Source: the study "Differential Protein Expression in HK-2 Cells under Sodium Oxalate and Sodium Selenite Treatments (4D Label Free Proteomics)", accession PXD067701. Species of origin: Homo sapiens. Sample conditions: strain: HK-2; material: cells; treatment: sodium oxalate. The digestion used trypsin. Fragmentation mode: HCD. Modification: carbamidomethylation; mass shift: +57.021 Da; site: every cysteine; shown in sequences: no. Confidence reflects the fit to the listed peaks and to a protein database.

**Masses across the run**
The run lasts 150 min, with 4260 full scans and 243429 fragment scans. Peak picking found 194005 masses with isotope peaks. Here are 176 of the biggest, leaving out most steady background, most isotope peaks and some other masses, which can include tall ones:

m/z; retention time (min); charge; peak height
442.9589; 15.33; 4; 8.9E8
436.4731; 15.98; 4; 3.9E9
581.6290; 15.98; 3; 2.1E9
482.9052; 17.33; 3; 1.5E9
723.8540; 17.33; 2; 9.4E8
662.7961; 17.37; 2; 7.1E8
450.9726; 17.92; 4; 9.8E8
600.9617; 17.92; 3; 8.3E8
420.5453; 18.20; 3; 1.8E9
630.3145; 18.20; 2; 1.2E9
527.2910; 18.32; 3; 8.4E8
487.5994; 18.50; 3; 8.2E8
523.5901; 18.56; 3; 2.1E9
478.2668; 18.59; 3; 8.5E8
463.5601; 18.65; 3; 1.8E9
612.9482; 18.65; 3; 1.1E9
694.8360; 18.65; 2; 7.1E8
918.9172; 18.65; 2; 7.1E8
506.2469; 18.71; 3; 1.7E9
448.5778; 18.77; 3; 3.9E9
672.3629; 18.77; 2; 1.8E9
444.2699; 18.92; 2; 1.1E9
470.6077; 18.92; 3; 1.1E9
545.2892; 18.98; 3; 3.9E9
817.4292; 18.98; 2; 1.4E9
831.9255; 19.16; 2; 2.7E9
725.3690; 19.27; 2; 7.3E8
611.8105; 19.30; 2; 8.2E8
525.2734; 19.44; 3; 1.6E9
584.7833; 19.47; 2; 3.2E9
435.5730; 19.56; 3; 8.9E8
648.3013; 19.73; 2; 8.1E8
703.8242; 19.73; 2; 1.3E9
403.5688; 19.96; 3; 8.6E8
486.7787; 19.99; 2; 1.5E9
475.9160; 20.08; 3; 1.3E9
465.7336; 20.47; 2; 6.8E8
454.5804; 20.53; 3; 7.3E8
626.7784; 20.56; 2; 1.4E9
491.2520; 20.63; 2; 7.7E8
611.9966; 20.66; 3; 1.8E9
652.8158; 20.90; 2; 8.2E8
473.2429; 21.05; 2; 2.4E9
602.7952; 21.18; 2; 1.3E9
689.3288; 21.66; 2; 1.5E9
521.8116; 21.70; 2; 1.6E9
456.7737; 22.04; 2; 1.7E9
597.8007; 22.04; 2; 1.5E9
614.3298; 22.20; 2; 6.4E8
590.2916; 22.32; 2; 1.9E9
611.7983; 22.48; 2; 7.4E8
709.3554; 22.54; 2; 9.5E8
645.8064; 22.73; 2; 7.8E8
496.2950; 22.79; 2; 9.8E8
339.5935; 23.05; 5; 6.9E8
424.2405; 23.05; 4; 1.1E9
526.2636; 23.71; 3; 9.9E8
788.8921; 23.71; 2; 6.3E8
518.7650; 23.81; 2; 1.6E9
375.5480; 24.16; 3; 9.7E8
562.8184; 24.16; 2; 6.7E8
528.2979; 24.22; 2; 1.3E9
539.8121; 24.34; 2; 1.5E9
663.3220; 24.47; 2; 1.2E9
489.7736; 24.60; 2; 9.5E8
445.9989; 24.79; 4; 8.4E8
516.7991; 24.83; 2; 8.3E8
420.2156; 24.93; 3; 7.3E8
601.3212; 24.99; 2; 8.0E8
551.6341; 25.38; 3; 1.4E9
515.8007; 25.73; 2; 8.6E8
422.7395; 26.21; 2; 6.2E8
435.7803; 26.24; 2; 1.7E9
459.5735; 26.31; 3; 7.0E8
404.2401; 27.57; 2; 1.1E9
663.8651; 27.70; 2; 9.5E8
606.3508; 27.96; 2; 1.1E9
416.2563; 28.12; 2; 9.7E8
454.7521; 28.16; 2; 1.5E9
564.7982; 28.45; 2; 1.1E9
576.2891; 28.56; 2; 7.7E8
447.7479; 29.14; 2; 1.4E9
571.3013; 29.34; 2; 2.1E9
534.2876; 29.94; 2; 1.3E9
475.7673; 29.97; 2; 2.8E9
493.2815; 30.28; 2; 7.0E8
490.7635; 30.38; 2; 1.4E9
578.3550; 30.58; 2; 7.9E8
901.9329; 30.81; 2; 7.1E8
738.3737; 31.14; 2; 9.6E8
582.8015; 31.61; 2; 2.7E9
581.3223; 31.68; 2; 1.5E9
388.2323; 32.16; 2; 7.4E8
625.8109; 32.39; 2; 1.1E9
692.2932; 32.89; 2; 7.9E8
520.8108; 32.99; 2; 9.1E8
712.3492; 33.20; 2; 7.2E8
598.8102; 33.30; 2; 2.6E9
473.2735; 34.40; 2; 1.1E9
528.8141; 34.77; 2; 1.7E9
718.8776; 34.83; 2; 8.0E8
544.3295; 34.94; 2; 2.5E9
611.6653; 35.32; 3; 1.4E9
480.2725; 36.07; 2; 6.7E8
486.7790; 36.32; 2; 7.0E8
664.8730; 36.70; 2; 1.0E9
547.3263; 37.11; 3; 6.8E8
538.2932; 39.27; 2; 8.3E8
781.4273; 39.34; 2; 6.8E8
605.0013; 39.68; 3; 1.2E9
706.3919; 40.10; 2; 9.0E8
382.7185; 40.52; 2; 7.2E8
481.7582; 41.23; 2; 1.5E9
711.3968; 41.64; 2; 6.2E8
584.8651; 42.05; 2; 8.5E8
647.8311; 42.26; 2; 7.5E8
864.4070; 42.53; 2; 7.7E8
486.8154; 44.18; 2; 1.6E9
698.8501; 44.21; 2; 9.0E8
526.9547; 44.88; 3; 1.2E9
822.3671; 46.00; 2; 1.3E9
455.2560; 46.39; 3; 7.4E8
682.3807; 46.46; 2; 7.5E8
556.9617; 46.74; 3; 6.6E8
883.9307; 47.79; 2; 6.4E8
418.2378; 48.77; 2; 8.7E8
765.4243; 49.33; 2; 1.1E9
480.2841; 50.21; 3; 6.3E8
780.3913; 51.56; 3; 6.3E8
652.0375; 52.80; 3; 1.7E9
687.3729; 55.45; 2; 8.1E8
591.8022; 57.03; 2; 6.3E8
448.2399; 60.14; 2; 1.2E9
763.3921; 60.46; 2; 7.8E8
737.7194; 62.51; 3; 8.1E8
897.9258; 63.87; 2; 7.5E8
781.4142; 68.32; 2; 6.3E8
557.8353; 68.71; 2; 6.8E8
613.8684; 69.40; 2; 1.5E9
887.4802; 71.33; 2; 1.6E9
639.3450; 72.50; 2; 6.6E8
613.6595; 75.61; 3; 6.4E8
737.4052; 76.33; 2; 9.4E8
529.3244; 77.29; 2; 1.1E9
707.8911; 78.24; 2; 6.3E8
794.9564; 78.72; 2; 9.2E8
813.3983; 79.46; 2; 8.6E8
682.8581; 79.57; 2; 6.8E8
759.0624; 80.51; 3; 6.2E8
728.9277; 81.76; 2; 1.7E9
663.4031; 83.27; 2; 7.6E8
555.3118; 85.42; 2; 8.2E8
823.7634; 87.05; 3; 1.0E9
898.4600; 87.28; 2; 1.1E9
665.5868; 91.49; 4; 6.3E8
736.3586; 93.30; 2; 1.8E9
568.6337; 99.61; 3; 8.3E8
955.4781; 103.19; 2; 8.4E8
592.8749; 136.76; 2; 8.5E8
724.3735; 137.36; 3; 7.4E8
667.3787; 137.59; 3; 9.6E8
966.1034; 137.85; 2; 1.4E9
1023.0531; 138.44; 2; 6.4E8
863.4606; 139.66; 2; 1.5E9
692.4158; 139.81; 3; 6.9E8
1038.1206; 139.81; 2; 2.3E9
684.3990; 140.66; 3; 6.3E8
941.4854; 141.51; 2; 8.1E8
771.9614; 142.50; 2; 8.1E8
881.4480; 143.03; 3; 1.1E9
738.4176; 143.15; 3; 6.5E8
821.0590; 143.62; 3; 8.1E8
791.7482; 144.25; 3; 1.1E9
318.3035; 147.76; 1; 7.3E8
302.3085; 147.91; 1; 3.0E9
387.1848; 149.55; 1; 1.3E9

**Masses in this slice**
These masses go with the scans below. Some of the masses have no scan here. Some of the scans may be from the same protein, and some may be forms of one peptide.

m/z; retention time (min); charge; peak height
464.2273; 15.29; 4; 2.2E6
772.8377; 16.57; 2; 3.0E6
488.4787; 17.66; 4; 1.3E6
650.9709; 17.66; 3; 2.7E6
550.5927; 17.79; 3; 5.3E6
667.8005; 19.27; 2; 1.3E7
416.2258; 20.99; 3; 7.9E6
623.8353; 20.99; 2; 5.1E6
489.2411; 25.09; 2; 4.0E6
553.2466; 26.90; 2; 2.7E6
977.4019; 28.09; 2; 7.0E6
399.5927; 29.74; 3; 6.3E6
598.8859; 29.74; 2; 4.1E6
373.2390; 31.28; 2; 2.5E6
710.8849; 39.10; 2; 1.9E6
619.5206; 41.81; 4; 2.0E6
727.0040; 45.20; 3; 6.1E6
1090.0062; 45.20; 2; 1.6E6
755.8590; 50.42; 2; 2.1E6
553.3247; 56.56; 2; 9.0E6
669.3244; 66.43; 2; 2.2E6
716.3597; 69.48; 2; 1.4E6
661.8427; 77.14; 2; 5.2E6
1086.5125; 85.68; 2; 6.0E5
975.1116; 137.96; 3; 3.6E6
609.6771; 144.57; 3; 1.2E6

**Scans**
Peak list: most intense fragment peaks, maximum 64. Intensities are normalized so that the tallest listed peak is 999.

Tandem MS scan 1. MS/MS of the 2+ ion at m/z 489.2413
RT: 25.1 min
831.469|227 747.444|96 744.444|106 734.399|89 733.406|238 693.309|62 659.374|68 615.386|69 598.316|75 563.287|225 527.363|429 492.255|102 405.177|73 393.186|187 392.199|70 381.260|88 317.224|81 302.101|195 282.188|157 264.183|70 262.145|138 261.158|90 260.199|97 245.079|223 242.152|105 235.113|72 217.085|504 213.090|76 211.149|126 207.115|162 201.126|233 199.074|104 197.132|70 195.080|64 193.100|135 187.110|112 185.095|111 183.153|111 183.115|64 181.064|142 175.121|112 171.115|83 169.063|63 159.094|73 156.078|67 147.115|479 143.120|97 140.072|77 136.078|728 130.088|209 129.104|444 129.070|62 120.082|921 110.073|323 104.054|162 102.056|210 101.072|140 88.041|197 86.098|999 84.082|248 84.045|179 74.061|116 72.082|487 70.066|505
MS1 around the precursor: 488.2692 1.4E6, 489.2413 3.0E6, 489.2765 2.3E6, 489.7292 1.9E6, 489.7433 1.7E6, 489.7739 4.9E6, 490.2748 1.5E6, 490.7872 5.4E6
Annotation: 147.115 is y1, 262.145 is y2, 393.186 is y3, 492.255 is y4, 563.287 is y5, 733.406 is y7, 245.079 is b2, 302.101 is b3, 129.104 is y1-H2O, 130.088 is y1-NH3, 88.041 is a1, 217.085 is a2, 242.152 is int. GLA, 72.082 is immonium V, 84.045 is immonium E-H2O, 84.082 is immonium K-NH3, 86.098 is immonium L/I, 102.056 is immonium E, 104.054 is immonium M
Candidate peptides:
1. DEGLAVMDK 99%
From: Aspartyl/asparaginyl beta-hydroxylase (ASPH, Q12797)

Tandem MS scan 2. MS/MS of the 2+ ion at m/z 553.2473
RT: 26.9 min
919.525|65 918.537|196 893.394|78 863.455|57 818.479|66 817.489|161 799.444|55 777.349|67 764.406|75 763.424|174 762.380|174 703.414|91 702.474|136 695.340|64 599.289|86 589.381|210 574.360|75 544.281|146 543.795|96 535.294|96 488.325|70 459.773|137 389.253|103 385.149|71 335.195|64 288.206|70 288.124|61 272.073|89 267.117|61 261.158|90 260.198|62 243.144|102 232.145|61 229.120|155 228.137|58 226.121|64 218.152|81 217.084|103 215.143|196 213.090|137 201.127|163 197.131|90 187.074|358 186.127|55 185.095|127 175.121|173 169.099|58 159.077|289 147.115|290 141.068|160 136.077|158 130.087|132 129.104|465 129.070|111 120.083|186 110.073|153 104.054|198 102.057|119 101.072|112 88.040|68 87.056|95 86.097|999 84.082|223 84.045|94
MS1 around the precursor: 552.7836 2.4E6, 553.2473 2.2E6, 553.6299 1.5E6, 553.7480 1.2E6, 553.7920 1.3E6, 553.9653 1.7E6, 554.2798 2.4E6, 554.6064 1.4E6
Annotation: 147.115 is y1, 218.152 is y2, 599.289 is y5, 893.394 is y7, 213.090 is b2, 129.104 is y1-H2O, 130.087 is y1-NH3, 201.127 is y2-NH3, 88.040 is a1, 185.095 is a2, 84.082 is immonium K-NH3, 104.054 is immonium M, 136.077 is immonium Y
Candidate peptides:
1. DPMYSMYAK 70%
2. none of these 30%
From: Signal transducing adapter molecule 1 (STAM, Q92783), if the peptide is right

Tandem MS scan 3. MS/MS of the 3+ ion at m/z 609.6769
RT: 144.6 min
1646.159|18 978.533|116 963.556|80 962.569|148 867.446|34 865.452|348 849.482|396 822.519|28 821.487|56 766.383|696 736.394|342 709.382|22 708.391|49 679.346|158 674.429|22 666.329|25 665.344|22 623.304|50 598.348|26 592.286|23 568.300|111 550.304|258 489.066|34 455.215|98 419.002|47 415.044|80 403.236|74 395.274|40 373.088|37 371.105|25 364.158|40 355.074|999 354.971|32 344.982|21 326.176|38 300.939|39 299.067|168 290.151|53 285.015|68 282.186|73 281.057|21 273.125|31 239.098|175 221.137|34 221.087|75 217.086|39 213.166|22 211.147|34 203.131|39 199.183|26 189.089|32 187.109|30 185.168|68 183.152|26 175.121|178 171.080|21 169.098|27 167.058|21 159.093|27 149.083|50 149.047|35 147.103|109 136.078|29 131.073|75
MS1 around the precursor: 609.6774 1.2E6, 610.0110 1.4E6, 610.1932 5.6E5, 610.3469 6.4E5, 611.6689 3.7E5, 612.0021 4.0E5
Annotation: 175.121 is y1, 290.151 is y2, 403.236 is y3, 550.304 is y4, 679.346 is y5, 766.383 is y6, 865.452 is y7, 978.533 is y8, 211.147 is b2, 568.300 is b5, 665.344 is b6, 736.394 is b7, 849.482 is b8, 962.569 is b9, 273.125 is y2-NH3, 183.152 is a2, 821.487 is a8, 169.098 is int. PA, 187.109 is int. VS, 189.089 is int. SE-CO, 217.086 is int. SE, 282.186 is int. PAI, 326.176 is int. PLD, 455.215 is int. PLDE
Candidate peptides:
1. LPLDEPAILVSEFLDR 99%
From: Zinc finger C3HC-type protein 1 (ZC3HC1, Q86WB0)

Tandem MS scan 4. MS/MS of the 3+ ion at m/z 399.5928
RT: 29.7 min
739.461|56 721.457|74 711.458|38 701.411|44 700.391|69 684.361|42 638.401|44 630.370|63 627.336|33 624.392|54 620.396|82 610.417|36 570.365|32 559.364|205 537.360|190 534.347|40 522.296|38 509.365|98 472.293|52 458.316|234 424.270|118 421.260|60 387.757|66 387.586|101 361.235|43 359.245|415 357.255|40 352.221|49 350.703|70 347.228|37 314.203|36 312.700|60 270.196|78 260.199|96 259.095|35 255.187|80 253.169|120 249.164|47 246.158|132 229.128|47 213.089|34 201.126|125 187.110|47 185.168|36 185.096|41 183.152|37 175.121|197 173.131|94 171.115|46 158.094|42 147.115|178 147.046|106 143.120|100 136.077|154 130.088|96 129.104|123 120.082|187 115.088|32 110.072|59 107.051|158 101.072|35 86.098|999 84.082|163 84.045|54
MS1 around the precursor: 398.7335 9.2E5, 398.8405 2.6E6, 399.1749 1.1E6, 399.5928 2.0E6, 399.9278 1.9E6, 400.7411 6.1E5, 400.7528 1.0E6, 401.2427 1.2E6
Annotation: 175.121 is y1, 246.158 is y2, 359.245 is y3, 458.316 is y4, 559.364 is y5, 270.196 is b2, 424.270 is b4, 537.360 is b5, 638.401 is b6, 739.461 is b7, 158.094 is y1-NH3, 229.128 is y2-NH3, 253.169 is b2-NH3, 620.396 is b6-H2O, 721.457 is b7-H2O, 509.365 is a5, 711.458 is a7, 143.120 is int. GL-CO, 171.115 is int. GL, 173.131 is int. TV-CO, 201.126 is int. TV, 86.098 is immonium L/I
Candidate peptides:
1. IRPGLTTVLAR 99%
From: DnaJ homolog subfamily C member 11 (DNAJC11, Q9NVH1)

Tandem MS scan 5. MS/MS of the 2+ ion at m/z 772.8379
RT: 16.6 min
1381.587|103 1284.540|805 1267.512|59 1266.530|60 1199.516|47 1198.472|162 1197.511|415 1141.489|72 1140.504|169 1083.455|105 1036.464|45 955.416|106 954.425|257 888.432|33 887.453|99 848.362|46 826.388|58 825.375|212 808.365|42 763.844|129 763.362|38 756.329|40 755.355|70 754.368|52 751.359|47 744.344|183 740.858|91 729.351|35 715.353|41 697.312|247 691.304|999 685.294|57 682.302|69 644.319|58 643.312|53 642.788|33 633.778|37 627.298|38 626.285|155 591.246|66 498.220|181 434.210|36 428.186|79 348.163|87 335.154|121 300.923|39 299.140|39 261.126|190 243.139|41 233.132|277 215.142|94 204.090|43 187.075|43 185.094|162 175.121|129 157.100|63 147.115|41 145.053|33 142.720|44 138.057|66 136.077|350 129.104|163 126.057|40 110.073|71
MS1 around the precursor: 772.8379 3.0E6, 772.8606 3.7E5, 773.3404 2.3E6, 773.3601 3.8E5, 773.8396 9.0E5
Annotation: 175.121 is y1, 335.154 is y2, 498.220 is y3, 626.285 is y4, 697.312 is y5, 825.375 is y6, 954.425 is y7, 1083.455 is y8, 1140.504 is y9, 1197.511 is y10, 1284.540 is y11, 1381.587 is y12, 691.304 is y12(2+), 261.126 is b2, 348.163 is b3, 591.246 is b6, 848.362 is b8, 808.365 is y6-NH3, 1266.530 is y11-H2O, 1267.512 is y11-NH3, 633.778 is y11-H2O(2+), 682.302 is y12-H2O(2+), 233.132 is a2, 157.100 is int. PS-CO, 185.094 is int. PS, 187.075 is int. GE, 299.140 is int. PSGG, 136.077 is immonium Y
Candidate peptides:
1. YPSGGEEQAQYCR 99%
From: Programmed cell death 6-interacting protein (PDCD6IP, Q8WUM4)

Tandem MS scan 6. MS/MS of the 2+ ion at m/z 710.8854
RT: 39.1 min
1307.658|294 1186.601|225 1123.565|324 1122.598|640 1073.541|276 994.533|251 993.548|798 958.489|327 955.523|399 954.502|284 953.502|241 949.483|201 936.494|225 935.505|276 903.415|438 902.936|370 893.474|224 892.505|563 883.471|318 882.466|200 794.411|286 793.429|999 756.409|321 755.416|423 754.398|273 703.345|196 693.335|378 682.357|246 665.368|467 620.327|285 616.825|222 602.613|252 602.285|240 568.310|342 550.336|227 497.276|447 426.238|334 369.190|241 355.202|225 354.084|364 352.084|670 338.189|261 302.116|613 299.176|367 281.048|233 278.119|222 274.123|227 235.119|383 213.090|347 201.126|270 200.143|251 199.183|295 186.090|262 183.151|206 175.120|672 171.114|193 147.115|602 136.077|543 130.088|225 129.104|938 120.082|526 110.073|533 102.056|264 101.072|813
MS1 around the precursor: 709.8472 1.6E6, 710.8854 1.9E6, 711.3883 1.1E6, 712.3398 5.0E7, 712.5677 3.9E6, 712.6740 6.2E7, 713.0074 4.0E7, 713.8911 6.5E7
Annotation: 175.120 is y1, 338.189 is y2, 550.336 is y4, 665.368 is y5, 793.429 is y6, 892.505 is y7, 993.548 is y8, 497.276 is y8(2+), 1122.598 is y9, 1307.658 is y11, 171.114 is b2, 299.176 is b3, 756.409 is b7, 616.825 is y10-H2O(2+), 101.072 is immonium Q, 102.056 is immonium E, 136.077 is immonium Y
Candidate peptides:
1. IGQETVQDIVYR 99%
From: Mediator of RNA polymerase II transcription subunit 30 (MED30, Q96HR3)

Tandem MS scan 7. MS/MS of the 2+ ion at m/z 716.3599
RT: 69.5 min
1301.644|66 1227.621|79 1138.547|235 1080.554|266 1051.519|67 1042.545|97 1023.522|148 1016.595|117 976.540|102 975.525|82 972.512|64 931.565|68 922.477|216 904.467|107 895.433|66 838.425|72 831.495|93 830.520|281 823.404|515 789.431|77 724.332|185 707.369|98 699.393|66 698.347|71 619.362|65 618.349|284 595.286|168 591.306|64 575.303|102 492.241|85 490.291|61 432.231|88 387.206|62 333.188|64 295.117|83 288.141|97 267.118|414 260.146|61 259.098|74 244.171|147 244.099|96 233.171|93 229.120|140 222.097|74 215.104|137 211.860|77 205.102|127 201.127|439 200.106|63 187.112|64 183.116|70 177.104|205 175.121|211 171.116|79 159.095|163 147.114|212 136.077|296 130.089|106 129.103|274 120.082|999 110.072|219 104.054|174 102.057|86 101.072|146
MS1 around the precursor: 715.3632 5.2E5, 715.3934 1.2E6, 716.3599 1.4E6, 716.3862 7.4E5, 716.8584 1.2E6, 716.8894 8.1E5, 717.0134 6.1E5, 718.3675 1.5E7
Annotation: 175.121 is y1, 432.231 is y4, 595.286 is y5, 724.332 is y6, 823.404 is y7, 922.477 is y8, 1023.522 is y9, 1080.554 is y10, 1227.621 is y11, 205.102 is b2, 904.467 is y8-H2O, 591.306 is b6-H2O, 177.104 is a2, 102.057 is immonium E, 120.082 is immonium F, 136.077 is immonium Y
Candidate peptides:
1. GFFGTVVEYGAER 99%
From: DnaJ homolog subfamily C member 11 (DNAJC11, Q9NVH1)

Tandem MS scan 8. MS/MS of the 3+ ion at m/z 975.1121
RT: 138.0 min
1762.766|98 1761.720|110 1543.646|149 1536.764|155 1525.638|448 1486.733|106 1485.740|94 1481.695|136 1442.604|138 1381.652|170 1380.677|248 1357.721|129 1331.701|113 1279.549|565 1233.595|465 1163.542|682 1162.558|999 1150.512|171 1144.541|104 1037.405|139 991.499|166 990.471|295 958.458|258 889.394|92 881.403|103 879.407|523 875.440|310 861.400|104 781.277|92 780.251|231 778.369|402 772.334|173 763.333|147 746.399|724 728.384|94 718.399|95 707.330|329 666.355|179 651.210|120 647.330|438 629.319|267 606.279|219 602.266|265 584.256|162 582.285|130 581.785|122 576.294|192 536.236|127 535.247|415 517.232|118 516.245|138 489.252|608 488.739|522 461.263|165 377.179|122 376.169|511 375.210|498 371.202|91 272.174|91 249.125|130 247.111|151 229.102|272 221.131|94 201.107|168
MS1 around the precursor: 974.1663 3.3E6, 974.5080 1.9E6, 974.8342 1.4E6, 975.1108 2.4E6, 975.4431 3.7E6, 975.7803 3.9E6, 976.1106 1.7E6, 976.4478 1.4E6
Annotation: 375.210 is y3, 535.247 is y4, 606.279 is y5, 707.330 is y6, 778.369 is y7, 879.407 is y8, 488.739 is y9(2+), 1162.558 is y10, 581.785 is y10(2+), 1233.595 is y11, 1380.677 is y12, 1481.695 is y13, 229.102 is b2, 376.169 is b3, 489.252 is b4, 576.294 is b5, 647.330 is b6, 746.399 is b7, 875.440 is b8, 990.471 is b9, 1150.512 is b10, 1279.549 is b11, 1442.604 is b12, 1543.646 is b13, 1761.720 is b15, 517.232 is y4-H2O, 861.400 is y8-H2O, 958.458 is y9-H2O, 1144.541 is y10-H2O, 629.319 is b6-H2O, 728.384 is b7-H2O, 1525.638 is b13-H2O, 201.107 is a2, 461.263 is a4, 718.399 is a7, 221.131 is int. TF-CO, 249.125 is int. TF, 602.266 is int. PTATAC, 582.285 is y10(2+)+i
Candidate peptides:
1. PMFISAVEDCEYTFAWPTATACPMK 99%
From: Cation-independent mannose-6-phosphate receptor (IGF2R, P11717)

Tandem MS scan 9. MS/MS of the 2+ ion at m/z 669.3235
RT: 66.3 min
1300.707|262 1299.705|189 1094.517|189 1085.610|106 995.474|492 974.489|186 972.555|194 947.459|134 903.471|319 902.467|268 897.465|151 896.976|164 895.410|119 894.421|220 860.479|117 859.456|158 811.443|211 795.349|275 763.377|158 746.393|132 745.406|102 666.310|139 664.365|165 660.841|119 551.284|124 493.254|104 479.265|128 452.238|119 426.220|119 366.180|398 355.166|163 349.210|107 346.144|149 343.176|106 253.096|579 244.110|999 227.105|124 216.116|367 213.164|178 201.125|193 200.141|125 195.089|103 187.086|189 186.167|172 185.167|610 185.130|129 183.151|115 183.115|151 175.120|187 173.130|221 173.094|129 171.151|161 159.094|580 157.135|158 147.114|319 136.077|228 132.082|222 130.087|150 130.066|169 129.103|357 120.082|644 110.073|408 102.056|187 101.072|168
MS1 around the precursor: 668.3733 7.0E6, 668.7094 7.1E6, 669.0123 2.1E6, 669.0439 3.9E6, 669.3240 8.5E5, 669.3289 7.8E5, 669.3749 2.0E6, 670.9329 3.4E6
Annotation: 147.114 is y1, 666.310 is y5, 795.349 is y6, 894.421 is y7, 995.474 is y8, 1094.517 is y9, 244.110 is b2, 343.176 is b3, 129.103 is y1-H2O, 130.087 is y1-NH3, 426.220 is b4-H2O, 216.116 is a2, 102.056 is immonium E, 159.094 is immonium W
Candidate peptides:
1. GWVTVECDMLK 99%
From: Zinc finger C3HC-type protein 1 (ZC3HC1, Q86WB0)

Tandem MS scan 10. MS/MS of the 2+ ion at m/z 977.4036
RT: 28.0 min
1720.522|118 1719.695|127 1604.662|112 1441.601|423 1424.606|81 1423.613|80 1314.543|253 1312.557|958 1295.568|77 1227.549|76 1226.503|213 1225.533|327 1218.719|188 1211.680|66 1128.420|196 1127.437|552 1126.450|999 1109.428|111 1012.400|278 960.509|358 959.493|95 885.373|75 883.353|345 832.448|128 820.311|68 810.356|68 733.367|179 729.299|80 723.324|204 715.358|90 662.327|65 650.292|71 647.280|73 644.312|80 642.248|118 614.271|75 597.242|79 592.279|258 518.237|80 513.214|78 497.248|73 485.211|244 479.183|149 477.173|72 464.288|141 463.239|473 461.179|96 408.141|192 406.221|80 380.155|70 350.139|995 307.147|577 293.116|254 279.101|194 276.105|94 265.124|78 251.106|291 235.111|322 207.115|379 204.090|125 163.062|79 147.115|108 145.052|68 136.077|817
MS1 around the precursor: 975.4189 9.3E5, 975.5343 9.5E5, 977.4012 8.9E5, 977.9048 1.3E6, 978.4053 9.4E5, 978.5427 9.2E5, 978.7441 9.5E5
Annotation: 147.115 is y1, 307.147 is y2, 406.221 is y3, 463.239 is y4, 592.279 is y5, 723.324 is y6, 883.353 is y7, 1012.400 is y8, 1126.450 is y9, 1225.533 is y10, 1312.557 is y11, 1441.601 is y12, 1604.662 is y13, 1719.695 is y14, 235.111 is b2, 350.139 is b3, 642.248 is b5, 1109.428 is y9-NH3, 207.115 is a2, 251.106 is int. DY-CO, 265.124 is int. YE-CO, 279.101 is int. DY, 293.116 is int. YE, 479.183 is int. ADYE, 136.077 is immonium Y
Candidate peptides:
1. YADYESVNECMEGVCK 99%
From: Enhancer of rudimentary homolog (ERH, P84090)

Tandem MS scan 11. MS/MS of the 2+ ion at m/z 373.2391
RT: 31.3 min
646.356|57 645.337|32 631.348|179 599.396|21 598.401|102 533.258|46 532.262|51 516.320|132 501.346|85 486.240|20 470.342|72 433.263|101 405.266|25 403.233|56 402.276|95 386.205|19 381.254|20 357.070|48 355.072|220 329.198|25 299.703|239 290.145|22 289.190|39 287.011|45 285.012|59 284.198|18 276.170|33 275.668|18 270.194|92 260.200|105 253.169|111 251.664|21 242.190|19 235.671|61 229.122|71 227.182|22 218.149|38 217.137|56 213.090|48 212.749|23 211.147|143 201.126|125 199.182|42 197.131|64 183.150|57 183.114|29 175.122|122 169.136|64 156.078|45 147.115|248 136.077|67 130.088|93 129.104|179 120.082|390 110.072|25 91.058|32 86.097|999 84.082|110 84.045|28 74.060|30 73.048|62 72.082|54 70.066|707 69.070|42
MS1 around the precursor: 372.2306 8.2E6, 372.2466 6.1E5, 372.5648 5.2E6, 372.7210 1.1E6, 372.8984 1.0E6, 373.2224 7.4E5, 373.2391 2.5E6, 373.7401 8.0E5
Annotation: 147.115 is y1, 218.149 is y2, 289.190 is y3, 402.276 is y4, 501.346 is y5, 598.401 is y6, 299.703 is y6(2+), 129.104 is y1-H2O, 130.088 is y1-NH3, 201.126 is y2-NH3, 217.137 is a2, 169.136 is int. PV-CO, 197.131 is int. PV, 284.198 is int. VLA, 381.254 is int. PVLA, 70.066 is immonium P, 72.082 is immonium V, 84.082 is immonium K-NH3, 86.097 is immonium L/I, 120.082 is immonium F
Candidate peptides:
1. FPVLAAK 99%
From: Programmed cell death 6-interacting protein (PDCD6IP, Q8WUM4)

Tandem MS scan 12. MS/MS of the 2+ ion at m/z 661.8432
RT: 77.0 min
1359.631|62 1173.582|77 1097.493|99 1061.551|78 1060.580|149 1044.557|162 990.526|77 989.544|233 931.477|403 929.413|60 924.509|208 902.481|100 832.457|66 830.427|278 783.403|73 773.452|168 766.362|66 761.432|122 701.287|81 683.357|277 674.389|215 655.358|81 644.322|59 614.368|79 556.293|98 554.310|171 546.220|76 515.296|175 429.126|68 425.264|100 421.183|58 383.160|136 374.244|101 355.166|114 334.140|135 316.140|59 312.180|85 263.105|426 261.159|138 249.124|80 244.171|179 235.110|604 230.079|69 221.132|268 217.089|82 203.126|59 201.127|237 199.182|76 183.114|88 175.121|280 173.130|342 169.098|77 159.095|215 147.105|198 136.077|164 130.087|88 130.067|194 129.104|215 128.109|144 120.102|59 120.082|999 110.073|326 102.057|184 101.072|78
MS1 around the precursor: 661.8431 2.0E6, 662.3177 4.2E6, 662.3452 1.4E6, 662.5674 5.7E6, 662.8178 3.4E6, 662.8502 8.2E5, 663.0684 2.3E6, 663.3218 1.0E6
Annotation: 261.159 is y2, 374.244 is y3, 674.389 is y6, 773.452 is y7, 902.481 is y8, 989.544 is y9, 1060.580 is y10, 263.105 is b2, 334.140 is b3, 421.183 is b4, 129.104 is y1-H2O, 130.087 is y1-NH3, 235.110 is a2, 102.057 is immonium E, 120.082 is immonium F
Candidate peptides:
1. DFASEVSNVLNK 99%
From: Signal transducing adapter molecule 1 (STAM, Q92783)

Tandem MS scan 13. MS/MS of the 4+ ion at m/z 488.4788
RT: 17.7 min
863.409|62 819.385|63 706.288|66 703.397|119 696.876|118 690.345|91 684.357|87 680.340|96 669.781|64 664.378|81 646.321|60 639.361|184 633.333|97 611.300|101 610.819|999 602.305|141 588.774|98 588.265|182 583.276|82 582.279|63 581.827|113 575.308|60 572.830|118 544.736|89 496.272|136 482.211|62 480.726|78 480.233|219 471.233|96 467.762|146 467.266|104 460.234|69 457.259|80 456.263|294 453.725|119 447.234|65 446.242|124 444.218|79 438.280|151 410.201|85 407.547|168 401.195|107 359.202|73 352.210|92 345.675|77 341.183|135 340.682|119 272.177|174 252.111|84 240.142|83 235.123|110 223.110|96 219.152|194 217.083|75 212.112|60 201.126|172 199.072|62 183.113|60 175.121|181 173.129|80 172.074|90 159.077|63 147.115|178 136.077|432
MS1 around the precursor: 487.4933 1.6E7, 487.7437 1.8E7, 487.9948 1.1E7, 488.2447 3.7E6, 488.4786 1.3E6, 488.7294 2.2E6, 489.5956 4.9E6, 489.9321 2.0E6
Annotation: 147.115 is y1, 401.195 is y7(2+), 544.736 is y10(2+), 669.781 is y12(2+), 172.074 is b2, 136.077 is immonium Y
Candidate peptides:
1. GNIQLSYSDGDDCGHGKK 90%
From: Cation-independent mannose-6-phosphate receptor (IGF2R, P11717)

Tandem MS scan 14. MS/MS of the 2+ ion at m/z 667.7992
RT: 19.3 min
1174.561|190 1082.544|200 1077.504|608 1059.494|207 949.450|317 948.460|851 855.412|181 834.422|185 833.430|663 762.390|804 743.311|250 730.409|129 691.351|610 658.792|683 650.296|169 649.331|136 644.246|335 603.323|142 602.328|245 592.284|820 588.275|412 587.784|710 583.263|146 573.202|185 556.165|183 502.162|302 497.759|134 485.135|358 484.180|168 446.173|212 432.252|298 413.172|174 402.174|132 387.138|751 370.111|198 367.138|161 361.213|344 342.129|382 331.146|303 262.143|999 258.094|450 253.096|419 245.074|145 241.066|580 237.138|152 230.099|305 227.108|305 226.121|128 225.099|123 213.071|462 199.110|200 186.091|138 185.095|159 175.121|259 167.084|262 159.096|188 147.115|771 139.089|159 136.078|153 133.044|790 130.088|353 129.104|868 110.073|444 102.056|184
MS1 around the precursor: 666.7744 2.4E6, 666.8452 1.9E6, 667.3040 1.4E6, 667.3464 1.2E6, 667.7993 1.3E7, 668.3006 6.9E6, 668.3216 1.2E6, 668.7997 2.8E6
Annotation: 147.115 is y1, 262.143 is y2, 361.213 is y3, 432.252 is y4, 592.284 is y5, 691.351 is y6, 762.390 is y7, 833.430 is y8, 948.460 is y9, 1077.504 is y10, 1174.561 is y11, 587.784 is y11(2+), 258.094 is b2, 387.138 is b3, 502.162 is b4, 573.202 is b5, 644.246 is b6, 743.311 is b7, 129.104 is y1-H2O, 130.088 is y1-NH3, 1059.494 is y10-H2O, 133.044 is a1, 230.099 is a2, 658.792 is precursor-H2O(2+), 331.146 is int. AVC, 413.172 is int. PEDA, 446.173 is int. CAVD, 102.056 is immonium E
Candidate peptides:
1. CPEDAAVCAVDK 99%
From: Cation-independent mannose-6-phosphate receptor (IGF2R, P11717)

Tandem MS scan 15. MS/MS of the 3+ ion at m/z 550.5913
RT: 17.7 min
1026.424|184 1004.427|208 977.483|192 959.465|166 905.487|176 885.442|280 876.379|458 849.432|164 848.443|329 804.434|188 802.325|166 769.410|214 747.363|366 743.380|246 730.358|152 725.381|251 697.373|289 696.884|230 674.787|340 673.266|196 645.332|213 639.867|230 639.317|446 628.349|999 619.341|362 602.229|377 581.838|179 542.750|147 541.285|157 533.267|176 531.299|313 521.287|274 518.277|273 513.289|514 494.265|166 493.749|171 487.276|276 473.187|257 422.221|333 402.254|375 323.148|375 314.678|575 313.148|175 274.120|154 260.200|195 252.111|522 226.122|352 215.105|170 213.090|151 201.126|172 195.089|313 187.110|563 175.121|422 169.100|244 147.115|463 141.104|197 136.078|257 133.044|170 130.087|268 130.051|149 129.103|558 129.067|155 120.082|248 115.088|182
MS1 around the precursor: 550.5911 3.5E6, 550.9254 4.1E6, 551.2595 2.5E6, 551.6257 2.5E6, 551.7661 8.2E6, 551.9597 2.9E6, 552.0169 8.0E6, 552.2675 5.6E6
Annotation: 147.115 is y1, 260.200 is y2, 518.277 is y4, 619.341 is y5, 848.443 is y7, 977.483 is y8, 169.100 is b2, 313.148 is b4, 473.187 is b5, 602.229 is b6, 673.266 is b7, 802.325 is b8, 129.103 is y1-H2O, 130.087 is y1-NH3, 730.358 is y6-NH3, 959.465 is y8-H2O, 141.104 is a2, 133.044 is immonium C(cam)
Candidate peptides:
1. PASGCEAETQTEELK 99%
From: Cation-independent mannose-6-phosphate receptor (IGF2R, P11717)

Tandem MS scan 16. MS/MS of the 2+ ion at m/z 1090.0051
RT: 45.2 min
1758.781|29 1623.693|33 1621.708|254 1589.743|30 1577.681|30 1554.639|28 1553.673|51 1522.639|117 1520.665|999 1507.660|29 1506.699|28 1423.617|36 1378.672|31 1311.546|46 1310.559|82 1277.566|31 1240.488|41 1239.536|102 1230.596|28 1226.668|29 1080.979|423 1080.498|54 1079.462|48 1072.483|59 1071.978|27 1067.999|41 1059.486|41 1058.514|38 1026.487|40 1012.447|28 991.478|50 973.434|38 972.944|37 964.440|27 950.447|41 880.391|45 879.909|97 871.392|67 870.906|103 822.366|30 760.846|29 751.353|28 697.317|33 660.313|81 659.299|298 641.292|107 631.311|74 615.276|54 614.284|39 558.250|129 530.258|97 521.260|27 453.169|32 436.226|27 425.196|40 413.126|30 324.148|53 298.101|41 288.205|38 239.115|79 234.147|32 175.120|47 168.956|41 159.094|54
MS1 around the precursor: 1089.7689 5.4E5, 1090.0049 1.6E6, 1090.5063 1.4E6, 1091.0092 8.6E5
Annotation: 175.120 is y1, 521.260 is y4, 751.353 is y6, 822.366 is y7, 950.447 is y8, 1079.462 is y9, 1239.536 is y10, 1310.559 is y11, 1423.617 is y12, 1520.665 is y13, 760.846 is y13(2+), 1621.708 is y14, 1758.781 is y15, 879.909 is y15(2+), 972.944 is y16(2+), 558.250 is b4, 659.299 is b5, 615.276 is b10(2+), 870.906 is y15-H2O(2+), 871.392 is y15-NH3(2+), 964.440 is y16-NH3(2+), 641.292 is b5-H2O, 530.258 is a4, 1080.979 is precursor-H2O(2+), 239.115 is int. HT, 324.148 is int. WH, 425.196 is int. WHT, 159.094 is immonium W
Candidate peptides:
1. FSWHTPLACEQATECSVR 99%
From: Cation-independent mannose-6-phosphate receptor (IGF2R, P11717)

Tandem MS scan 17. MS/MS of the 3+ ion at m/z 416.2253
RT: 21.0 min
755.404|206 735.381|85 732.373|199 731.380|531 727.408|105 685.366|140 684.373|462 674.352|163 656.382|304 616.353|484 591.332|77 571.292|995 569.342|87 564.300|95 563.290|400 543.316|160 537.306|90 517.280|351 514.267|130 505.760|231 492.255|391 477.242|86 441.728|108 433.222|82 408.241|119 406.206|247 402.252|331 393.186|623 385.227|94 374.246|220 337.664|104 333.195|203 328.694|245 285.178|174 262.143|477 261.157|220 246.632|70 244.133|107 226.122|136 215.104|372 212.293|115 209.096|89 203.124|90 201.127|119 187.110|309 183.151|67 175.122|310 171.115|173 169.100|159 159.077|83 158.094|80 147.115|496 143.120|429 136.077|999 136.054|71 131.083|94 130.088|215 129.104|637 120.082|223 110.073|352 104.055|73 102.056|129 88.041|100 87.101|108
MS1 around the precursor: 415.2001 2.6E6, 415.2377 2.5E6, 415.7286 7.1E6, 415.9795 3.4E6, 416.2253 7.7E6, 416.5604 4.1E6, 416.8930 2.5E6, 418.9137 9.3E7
Compared with scan 1, the neutral mass is about 269.19 Da heavier. Recurring here: scan 1's y1, y2, y3, y4 and y5. Shifted by that mass: that scan's b2 to 514.267 (b4 here), b3 to 571.292 (b5 here).
Annotation: 147.115 is y1, 262.143 is y2, 393.186 is y3, 492.255 is y4, 246.632 is y4(2+), 563.290 is y5, 385.227 is b3, 514.267 is b4, 571.292 is b5, 684.373 is b6, 755.404 is b7, 129.104 is y1-H2O, 130.088 is y1-NH3, 244.133 is y2-H2O, 656.382 is a6, 88.041 is immonium D, 102.056 is immonium E, 104.055 is immonium M
Candidate peptides:
1. IRDEGLAVMDK 99%
From: Aspartyl/asparaginyl beta-hydroxylase (ASPH, Q12797)

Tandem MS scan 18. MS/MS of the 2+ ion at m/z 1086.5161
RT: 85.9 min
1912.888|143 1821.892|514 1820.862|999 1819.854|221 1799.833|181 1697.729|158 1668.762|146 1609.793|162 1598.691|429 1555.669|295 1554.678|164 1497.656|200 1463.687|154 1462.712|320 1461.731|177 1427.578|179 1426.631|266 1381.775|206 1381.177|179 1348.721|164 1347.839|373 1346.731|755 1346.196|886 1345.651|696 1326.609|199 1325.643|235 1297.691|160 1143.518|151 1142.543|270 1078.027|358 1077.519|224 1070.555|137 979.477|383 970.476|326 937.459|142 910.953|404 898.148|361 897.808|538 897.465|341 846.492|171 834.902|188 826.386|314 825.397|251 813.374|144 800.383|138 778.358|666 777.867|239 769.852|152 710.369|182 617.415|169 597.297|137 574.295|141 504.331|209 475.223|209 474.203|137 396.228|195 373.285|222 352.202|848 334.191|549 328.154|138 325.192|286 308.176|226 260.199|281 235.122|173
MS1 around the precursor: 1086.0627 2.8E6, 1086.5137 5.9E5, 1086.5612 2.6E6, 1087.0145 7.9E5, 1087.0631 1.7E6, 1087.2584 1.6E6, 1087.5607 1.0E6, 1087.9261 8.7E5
Annotation: 800.383 is y5, 1426.631 is y10, 1497.656 is y11, 1598.691 is y12, 328.154 is b3, 475.223 is b4, 574.295 is b5, 1077.519 is precursor-H2O(2+), 1078.027 is precursor-H2O(2+)+i
Candidate peptides:
1. TPEFVTATECVHYFEWR 55%
2. none of these 45%
From: Cation-independent mannose-6-phosphate receptor (IGF2R, P11717), if the peptide is right

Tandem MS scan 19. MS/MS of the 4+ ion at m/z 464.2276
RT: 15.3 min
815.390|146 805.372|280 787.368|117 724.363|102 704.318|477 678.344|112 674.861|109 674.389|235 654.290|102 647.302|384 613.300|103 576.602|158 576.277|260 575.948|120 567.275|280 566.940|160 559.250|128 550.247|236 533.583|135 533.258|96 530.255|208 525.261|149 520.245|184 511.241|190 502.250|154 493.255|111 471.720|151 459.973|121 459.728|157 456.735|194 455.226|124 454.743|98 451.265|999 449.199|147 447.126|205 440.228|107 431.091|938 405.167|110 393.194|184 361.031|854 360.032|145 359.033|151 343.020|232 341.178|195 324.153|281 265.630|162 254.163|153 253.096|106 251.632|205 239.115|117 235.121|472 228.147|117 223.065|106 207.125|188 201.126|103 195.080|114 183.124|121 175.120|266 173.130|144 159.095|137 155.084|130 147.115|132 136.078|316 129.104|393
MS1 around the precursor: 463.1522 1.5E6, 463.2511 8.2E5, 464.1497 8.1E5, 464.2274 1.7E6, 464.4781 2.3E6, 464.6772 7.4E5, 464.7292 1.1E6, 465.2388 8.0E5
Annotation: 175.120 is y1, 449.199 is y3, 550.247 is y4, 647.302 is y5, 324.153 is y5(2+), 704.318 is y6, 805.372 is y7, 471.720 is y8(2+), 520.245 is y9(2+), 235.121 is b2, 393.194 is b4, 530.255 is b5, 265.630 is b5(2+), 456.735 is b8(2+), 525.261 is b9(2+), 787.368 is y7-H2O, 511.241 is y9-H2O(2+), 207.125 is a2, 459.728 is precursor-H2O(4+), 459.973 is precursor-NH3(4+), 678.344 is int. PGTHVW, 159.095 is immonium W
Candidate peptides:
1. HPGTHVWPHTGPTNCR 99%
From: Aspartyl/asparaginyl beta-hydroxylase (ASPH, Q12797)

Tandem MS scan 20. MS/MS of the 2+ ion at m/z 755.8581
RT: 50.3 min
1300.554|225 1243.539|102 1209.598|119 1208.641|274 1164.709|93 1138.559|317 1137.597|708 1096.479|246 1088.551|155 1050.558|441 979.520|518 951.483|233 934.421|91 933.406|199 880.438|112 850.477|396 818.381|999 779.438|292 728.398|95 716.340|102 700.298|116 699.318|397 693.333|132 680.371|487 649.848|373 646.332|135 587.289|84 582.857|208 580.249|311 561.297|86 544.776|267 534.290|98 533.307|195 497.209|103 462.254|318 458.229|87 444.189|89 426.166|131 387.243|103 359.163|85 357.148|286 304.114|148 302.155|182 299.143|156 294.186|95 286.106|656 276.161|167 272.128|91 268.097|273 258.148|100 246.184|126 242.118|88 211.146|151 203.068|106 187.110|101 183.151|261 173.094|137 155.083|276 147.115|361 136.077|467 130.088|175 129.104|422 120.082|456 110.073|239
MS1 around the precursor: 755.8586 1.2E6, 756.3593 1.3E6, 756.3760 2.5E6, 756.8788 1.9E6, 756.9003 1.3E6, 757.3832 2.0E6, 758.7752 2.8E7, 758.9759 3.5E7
Annotation: 147.115 is y1, 276.161 is y2, 561.297 is y5, 818.381 is y7, 933.406 is y8, 1096.479 is y9, 1243.539 is y10, 1300.554 is y11, 699.318 is y12(2+), 211.146 is b2, 693.333 is b6, 129.104 is y1-H2O, 130.088 is y1-NH3, 258.148 is y2-H2O, 183.151 is a2, 302.155 is int. PGF, 580.249 is int. PGFYD, 120.082 is immonium F, 136.077 is immonium Y
Candidate peptides:
1. LPGFYDPCVGEEK 99%
From: DnaJ homolog subfamily C member 11 (DNAJC11, Q9NVH1)

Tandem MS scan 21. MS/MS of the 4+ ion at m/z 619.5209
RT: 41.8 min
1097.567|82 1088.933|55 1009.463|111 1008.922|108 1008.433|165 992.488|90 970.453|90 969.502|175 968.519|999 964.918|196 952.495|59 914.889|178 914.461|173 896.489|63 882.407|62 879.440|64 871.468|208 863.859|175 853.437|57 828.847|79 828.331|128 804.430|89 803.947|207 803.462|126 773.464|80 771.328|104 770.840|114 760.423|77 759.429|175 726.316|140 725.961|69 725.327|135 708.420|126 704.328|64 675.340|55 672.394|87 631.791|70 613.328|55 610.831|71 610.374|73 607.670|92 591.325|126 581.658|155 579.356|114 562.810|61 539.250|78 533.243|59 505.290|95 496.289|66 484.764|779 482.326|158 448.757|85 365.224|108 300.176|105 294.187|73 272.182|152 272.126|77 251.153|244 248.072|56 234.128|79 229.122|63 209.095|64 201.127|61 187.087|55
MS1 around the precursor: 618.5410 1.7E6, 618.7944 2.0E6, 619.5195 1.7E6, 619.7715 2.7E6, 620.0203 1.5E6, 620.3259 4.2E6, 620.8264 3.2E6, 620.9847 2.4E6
Annotation: 539.250 is y4, 725.327 is y5, 631.791 is y9(2+), 770.840 is y11(2+), 828.331 is y12(2+), 863.859 is y13(2+), 964.918 is y15(2+), 1008.433 is y16(2+), 725.961 is y17(3+), 300.176 is b2, 272.182 is a2
Candidate peptides:
1. LWCSTTADYDRDHEWGFCR 90%
From: Cation-independent mannose-6-phosphate receptor (IGF2R, P11717)

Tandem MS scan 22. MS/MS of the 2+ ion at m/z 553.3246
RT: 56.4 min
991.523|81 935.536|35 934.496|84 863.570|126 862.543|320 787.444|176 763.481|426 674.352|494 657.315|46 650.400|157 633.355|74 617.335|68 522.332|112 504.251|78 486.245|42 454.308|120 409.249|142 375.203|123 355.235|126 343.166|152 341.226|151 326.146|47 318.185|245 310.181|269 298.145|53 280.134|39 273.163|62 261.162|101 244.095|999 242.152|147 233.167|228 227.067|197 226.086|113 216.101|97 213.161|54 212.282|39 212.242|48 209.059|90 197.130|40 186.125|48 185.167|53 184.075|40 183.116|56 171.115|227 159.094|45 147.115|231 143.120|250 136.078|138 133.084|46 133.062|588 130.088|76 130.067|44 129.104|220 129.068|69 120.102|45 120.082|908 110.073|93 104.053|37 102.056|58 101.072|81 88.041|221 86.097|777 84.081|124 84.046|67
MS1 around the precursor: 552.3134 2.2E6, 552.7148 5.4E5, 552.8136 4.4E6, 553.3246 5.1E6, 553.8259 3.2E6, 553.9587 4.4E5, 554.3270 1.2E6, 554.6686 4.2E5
Annotation: 147.115 is y1, 310.181 is y2, 409.249 is y3, 522.332 is y4, 650.400 is y5, 763.481 is y6, 862.543 is y7, 244.095 is b2, 343.166 is b3, 129.104 is y1-H2O, 130.088 is y1-NH3, 226.086 is b2-H2O, 227.067 is b2-NH3, 88.041 is a1, 216.101 is a2, 185.167 is int. VL-CO, 213.161 is int. VL, 242.152 is int. LQ, 454.308 is int. VLQL, 84.046 is immonium Q-NH3, 84.081 is immonium K-NH3, 86.097 is immonium L/I, 101.072 is immonium Q, 136.078 is immonium Y
Candidate peptides:
1. DQVLQLVYK 99%
From: Cation-independent mannose-6-phosphate receptor (IGF2R, P11717)

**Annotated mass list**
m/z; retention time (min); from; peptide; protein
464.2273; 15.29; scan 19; HPGTHVWPHTGPTNCR; ASPH
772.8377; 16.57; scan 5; YPSGGEEQAQYCR; PDCD6IP
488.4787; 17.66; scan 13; GNIQLSYSDGDDCGHGKK; IGF2R
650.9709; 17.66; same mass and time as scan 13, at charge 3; GNIQLSYSDGDDCGHGKK; IGF2R
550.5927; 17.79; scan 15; PASGCEAETQTEELK; IGF2R
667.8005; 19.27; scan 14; CPEDAAVCAVDK; IGF2R
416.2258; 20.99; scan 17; IRDEGLAVMDK; ASPH
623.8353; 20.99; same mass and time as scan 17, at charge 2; IRDEGLAVMDK; ASPH
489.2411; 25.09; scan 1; DEGLAVMDK; ASPH
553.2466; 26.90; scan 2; DPMYSMYAK (uncertain); STAM, if the peptide is right
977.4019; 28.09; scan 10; YADYESVNECMEGVCK; ERH
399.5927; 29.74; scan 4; IRPGLTTVLAR; DNAJC11
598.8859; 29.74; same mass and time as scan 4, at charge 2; IRPGLTTVLAR; DNAJC11
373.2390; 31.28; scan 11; FPVLAAK; PDCD6IP
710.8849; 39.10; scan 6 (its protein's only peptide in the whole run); IGQETVQDIVYR; MED30 (rests on one peptide)
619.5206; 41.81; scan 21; LWCSTTADYDRDHEWGFCR; IGF2R
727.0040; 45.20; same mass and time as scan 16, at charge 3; FSWHTPLACEQATECSVR; IGF2R
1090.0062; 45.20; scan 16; FSWHTPLACEQATECSVR; IGF2R
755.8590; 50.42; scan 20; LPGFYDPCVGEEK; DNAJC11
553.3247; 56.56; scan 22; DQVLQLVYK; IGF2R
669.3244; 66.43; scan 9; GWVTVECDMLK; ZC3HC1
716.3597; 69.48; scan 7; GFFGTVVEYGAER; DNAJC11
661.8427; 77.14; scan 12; DFASEVSNVLNK; STAM
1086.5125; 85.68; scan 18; TPEFVTATECVHYFEWR (uncertain); IGF2R, if the peptide is right
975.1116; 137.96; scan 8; PMFISAVEDCEYTFAWPTATACPMK; IGF2R
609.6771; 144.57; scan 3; LPLDEPAILVSEFLDR; ZC3HC1

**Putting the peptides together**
- Scans 1, 17 and 19: 3 peptides of Aspartyl/asparaginyl beta-hydroxylase (ASPH, Q12797). These scans cover residues 597-607 and 671-686 of its 758 residues.
- Scans 3 and 9: 2 peptides of Zinc finger C3HC-type protein 1 (ZC3HC1, Q86WB0). These scans cover residues 106-116 and 170-185 of its 502 residues.
- Scans 4, 7 and 20: 3 peptides of DnaJ homolog subfamily C member 11 (DNAJC11, Q9NVH1). These scans cover residues 250-260, 329-341 and 511-523 of its 559 residues.
- Scans 5 and 11: 2 peptides of Programmed cell death 6-interacting protein (PDCD6IP, Q8WUM4). These scans cover residues 29-41 and 242-248 of its 868 residues.
- Scans 8, 13, 14, 15, 16, 21 and 22: 7 peptides of Cation-independent mannose-6-phosphate receptor (IGF2R, P11717). These scans cover residues 531-542, 560-577, 983-997, 1485-1509, 1585-1593, 1638-1655 and 1925-1943 of its 2491 residues. Scan 18 may belong here too.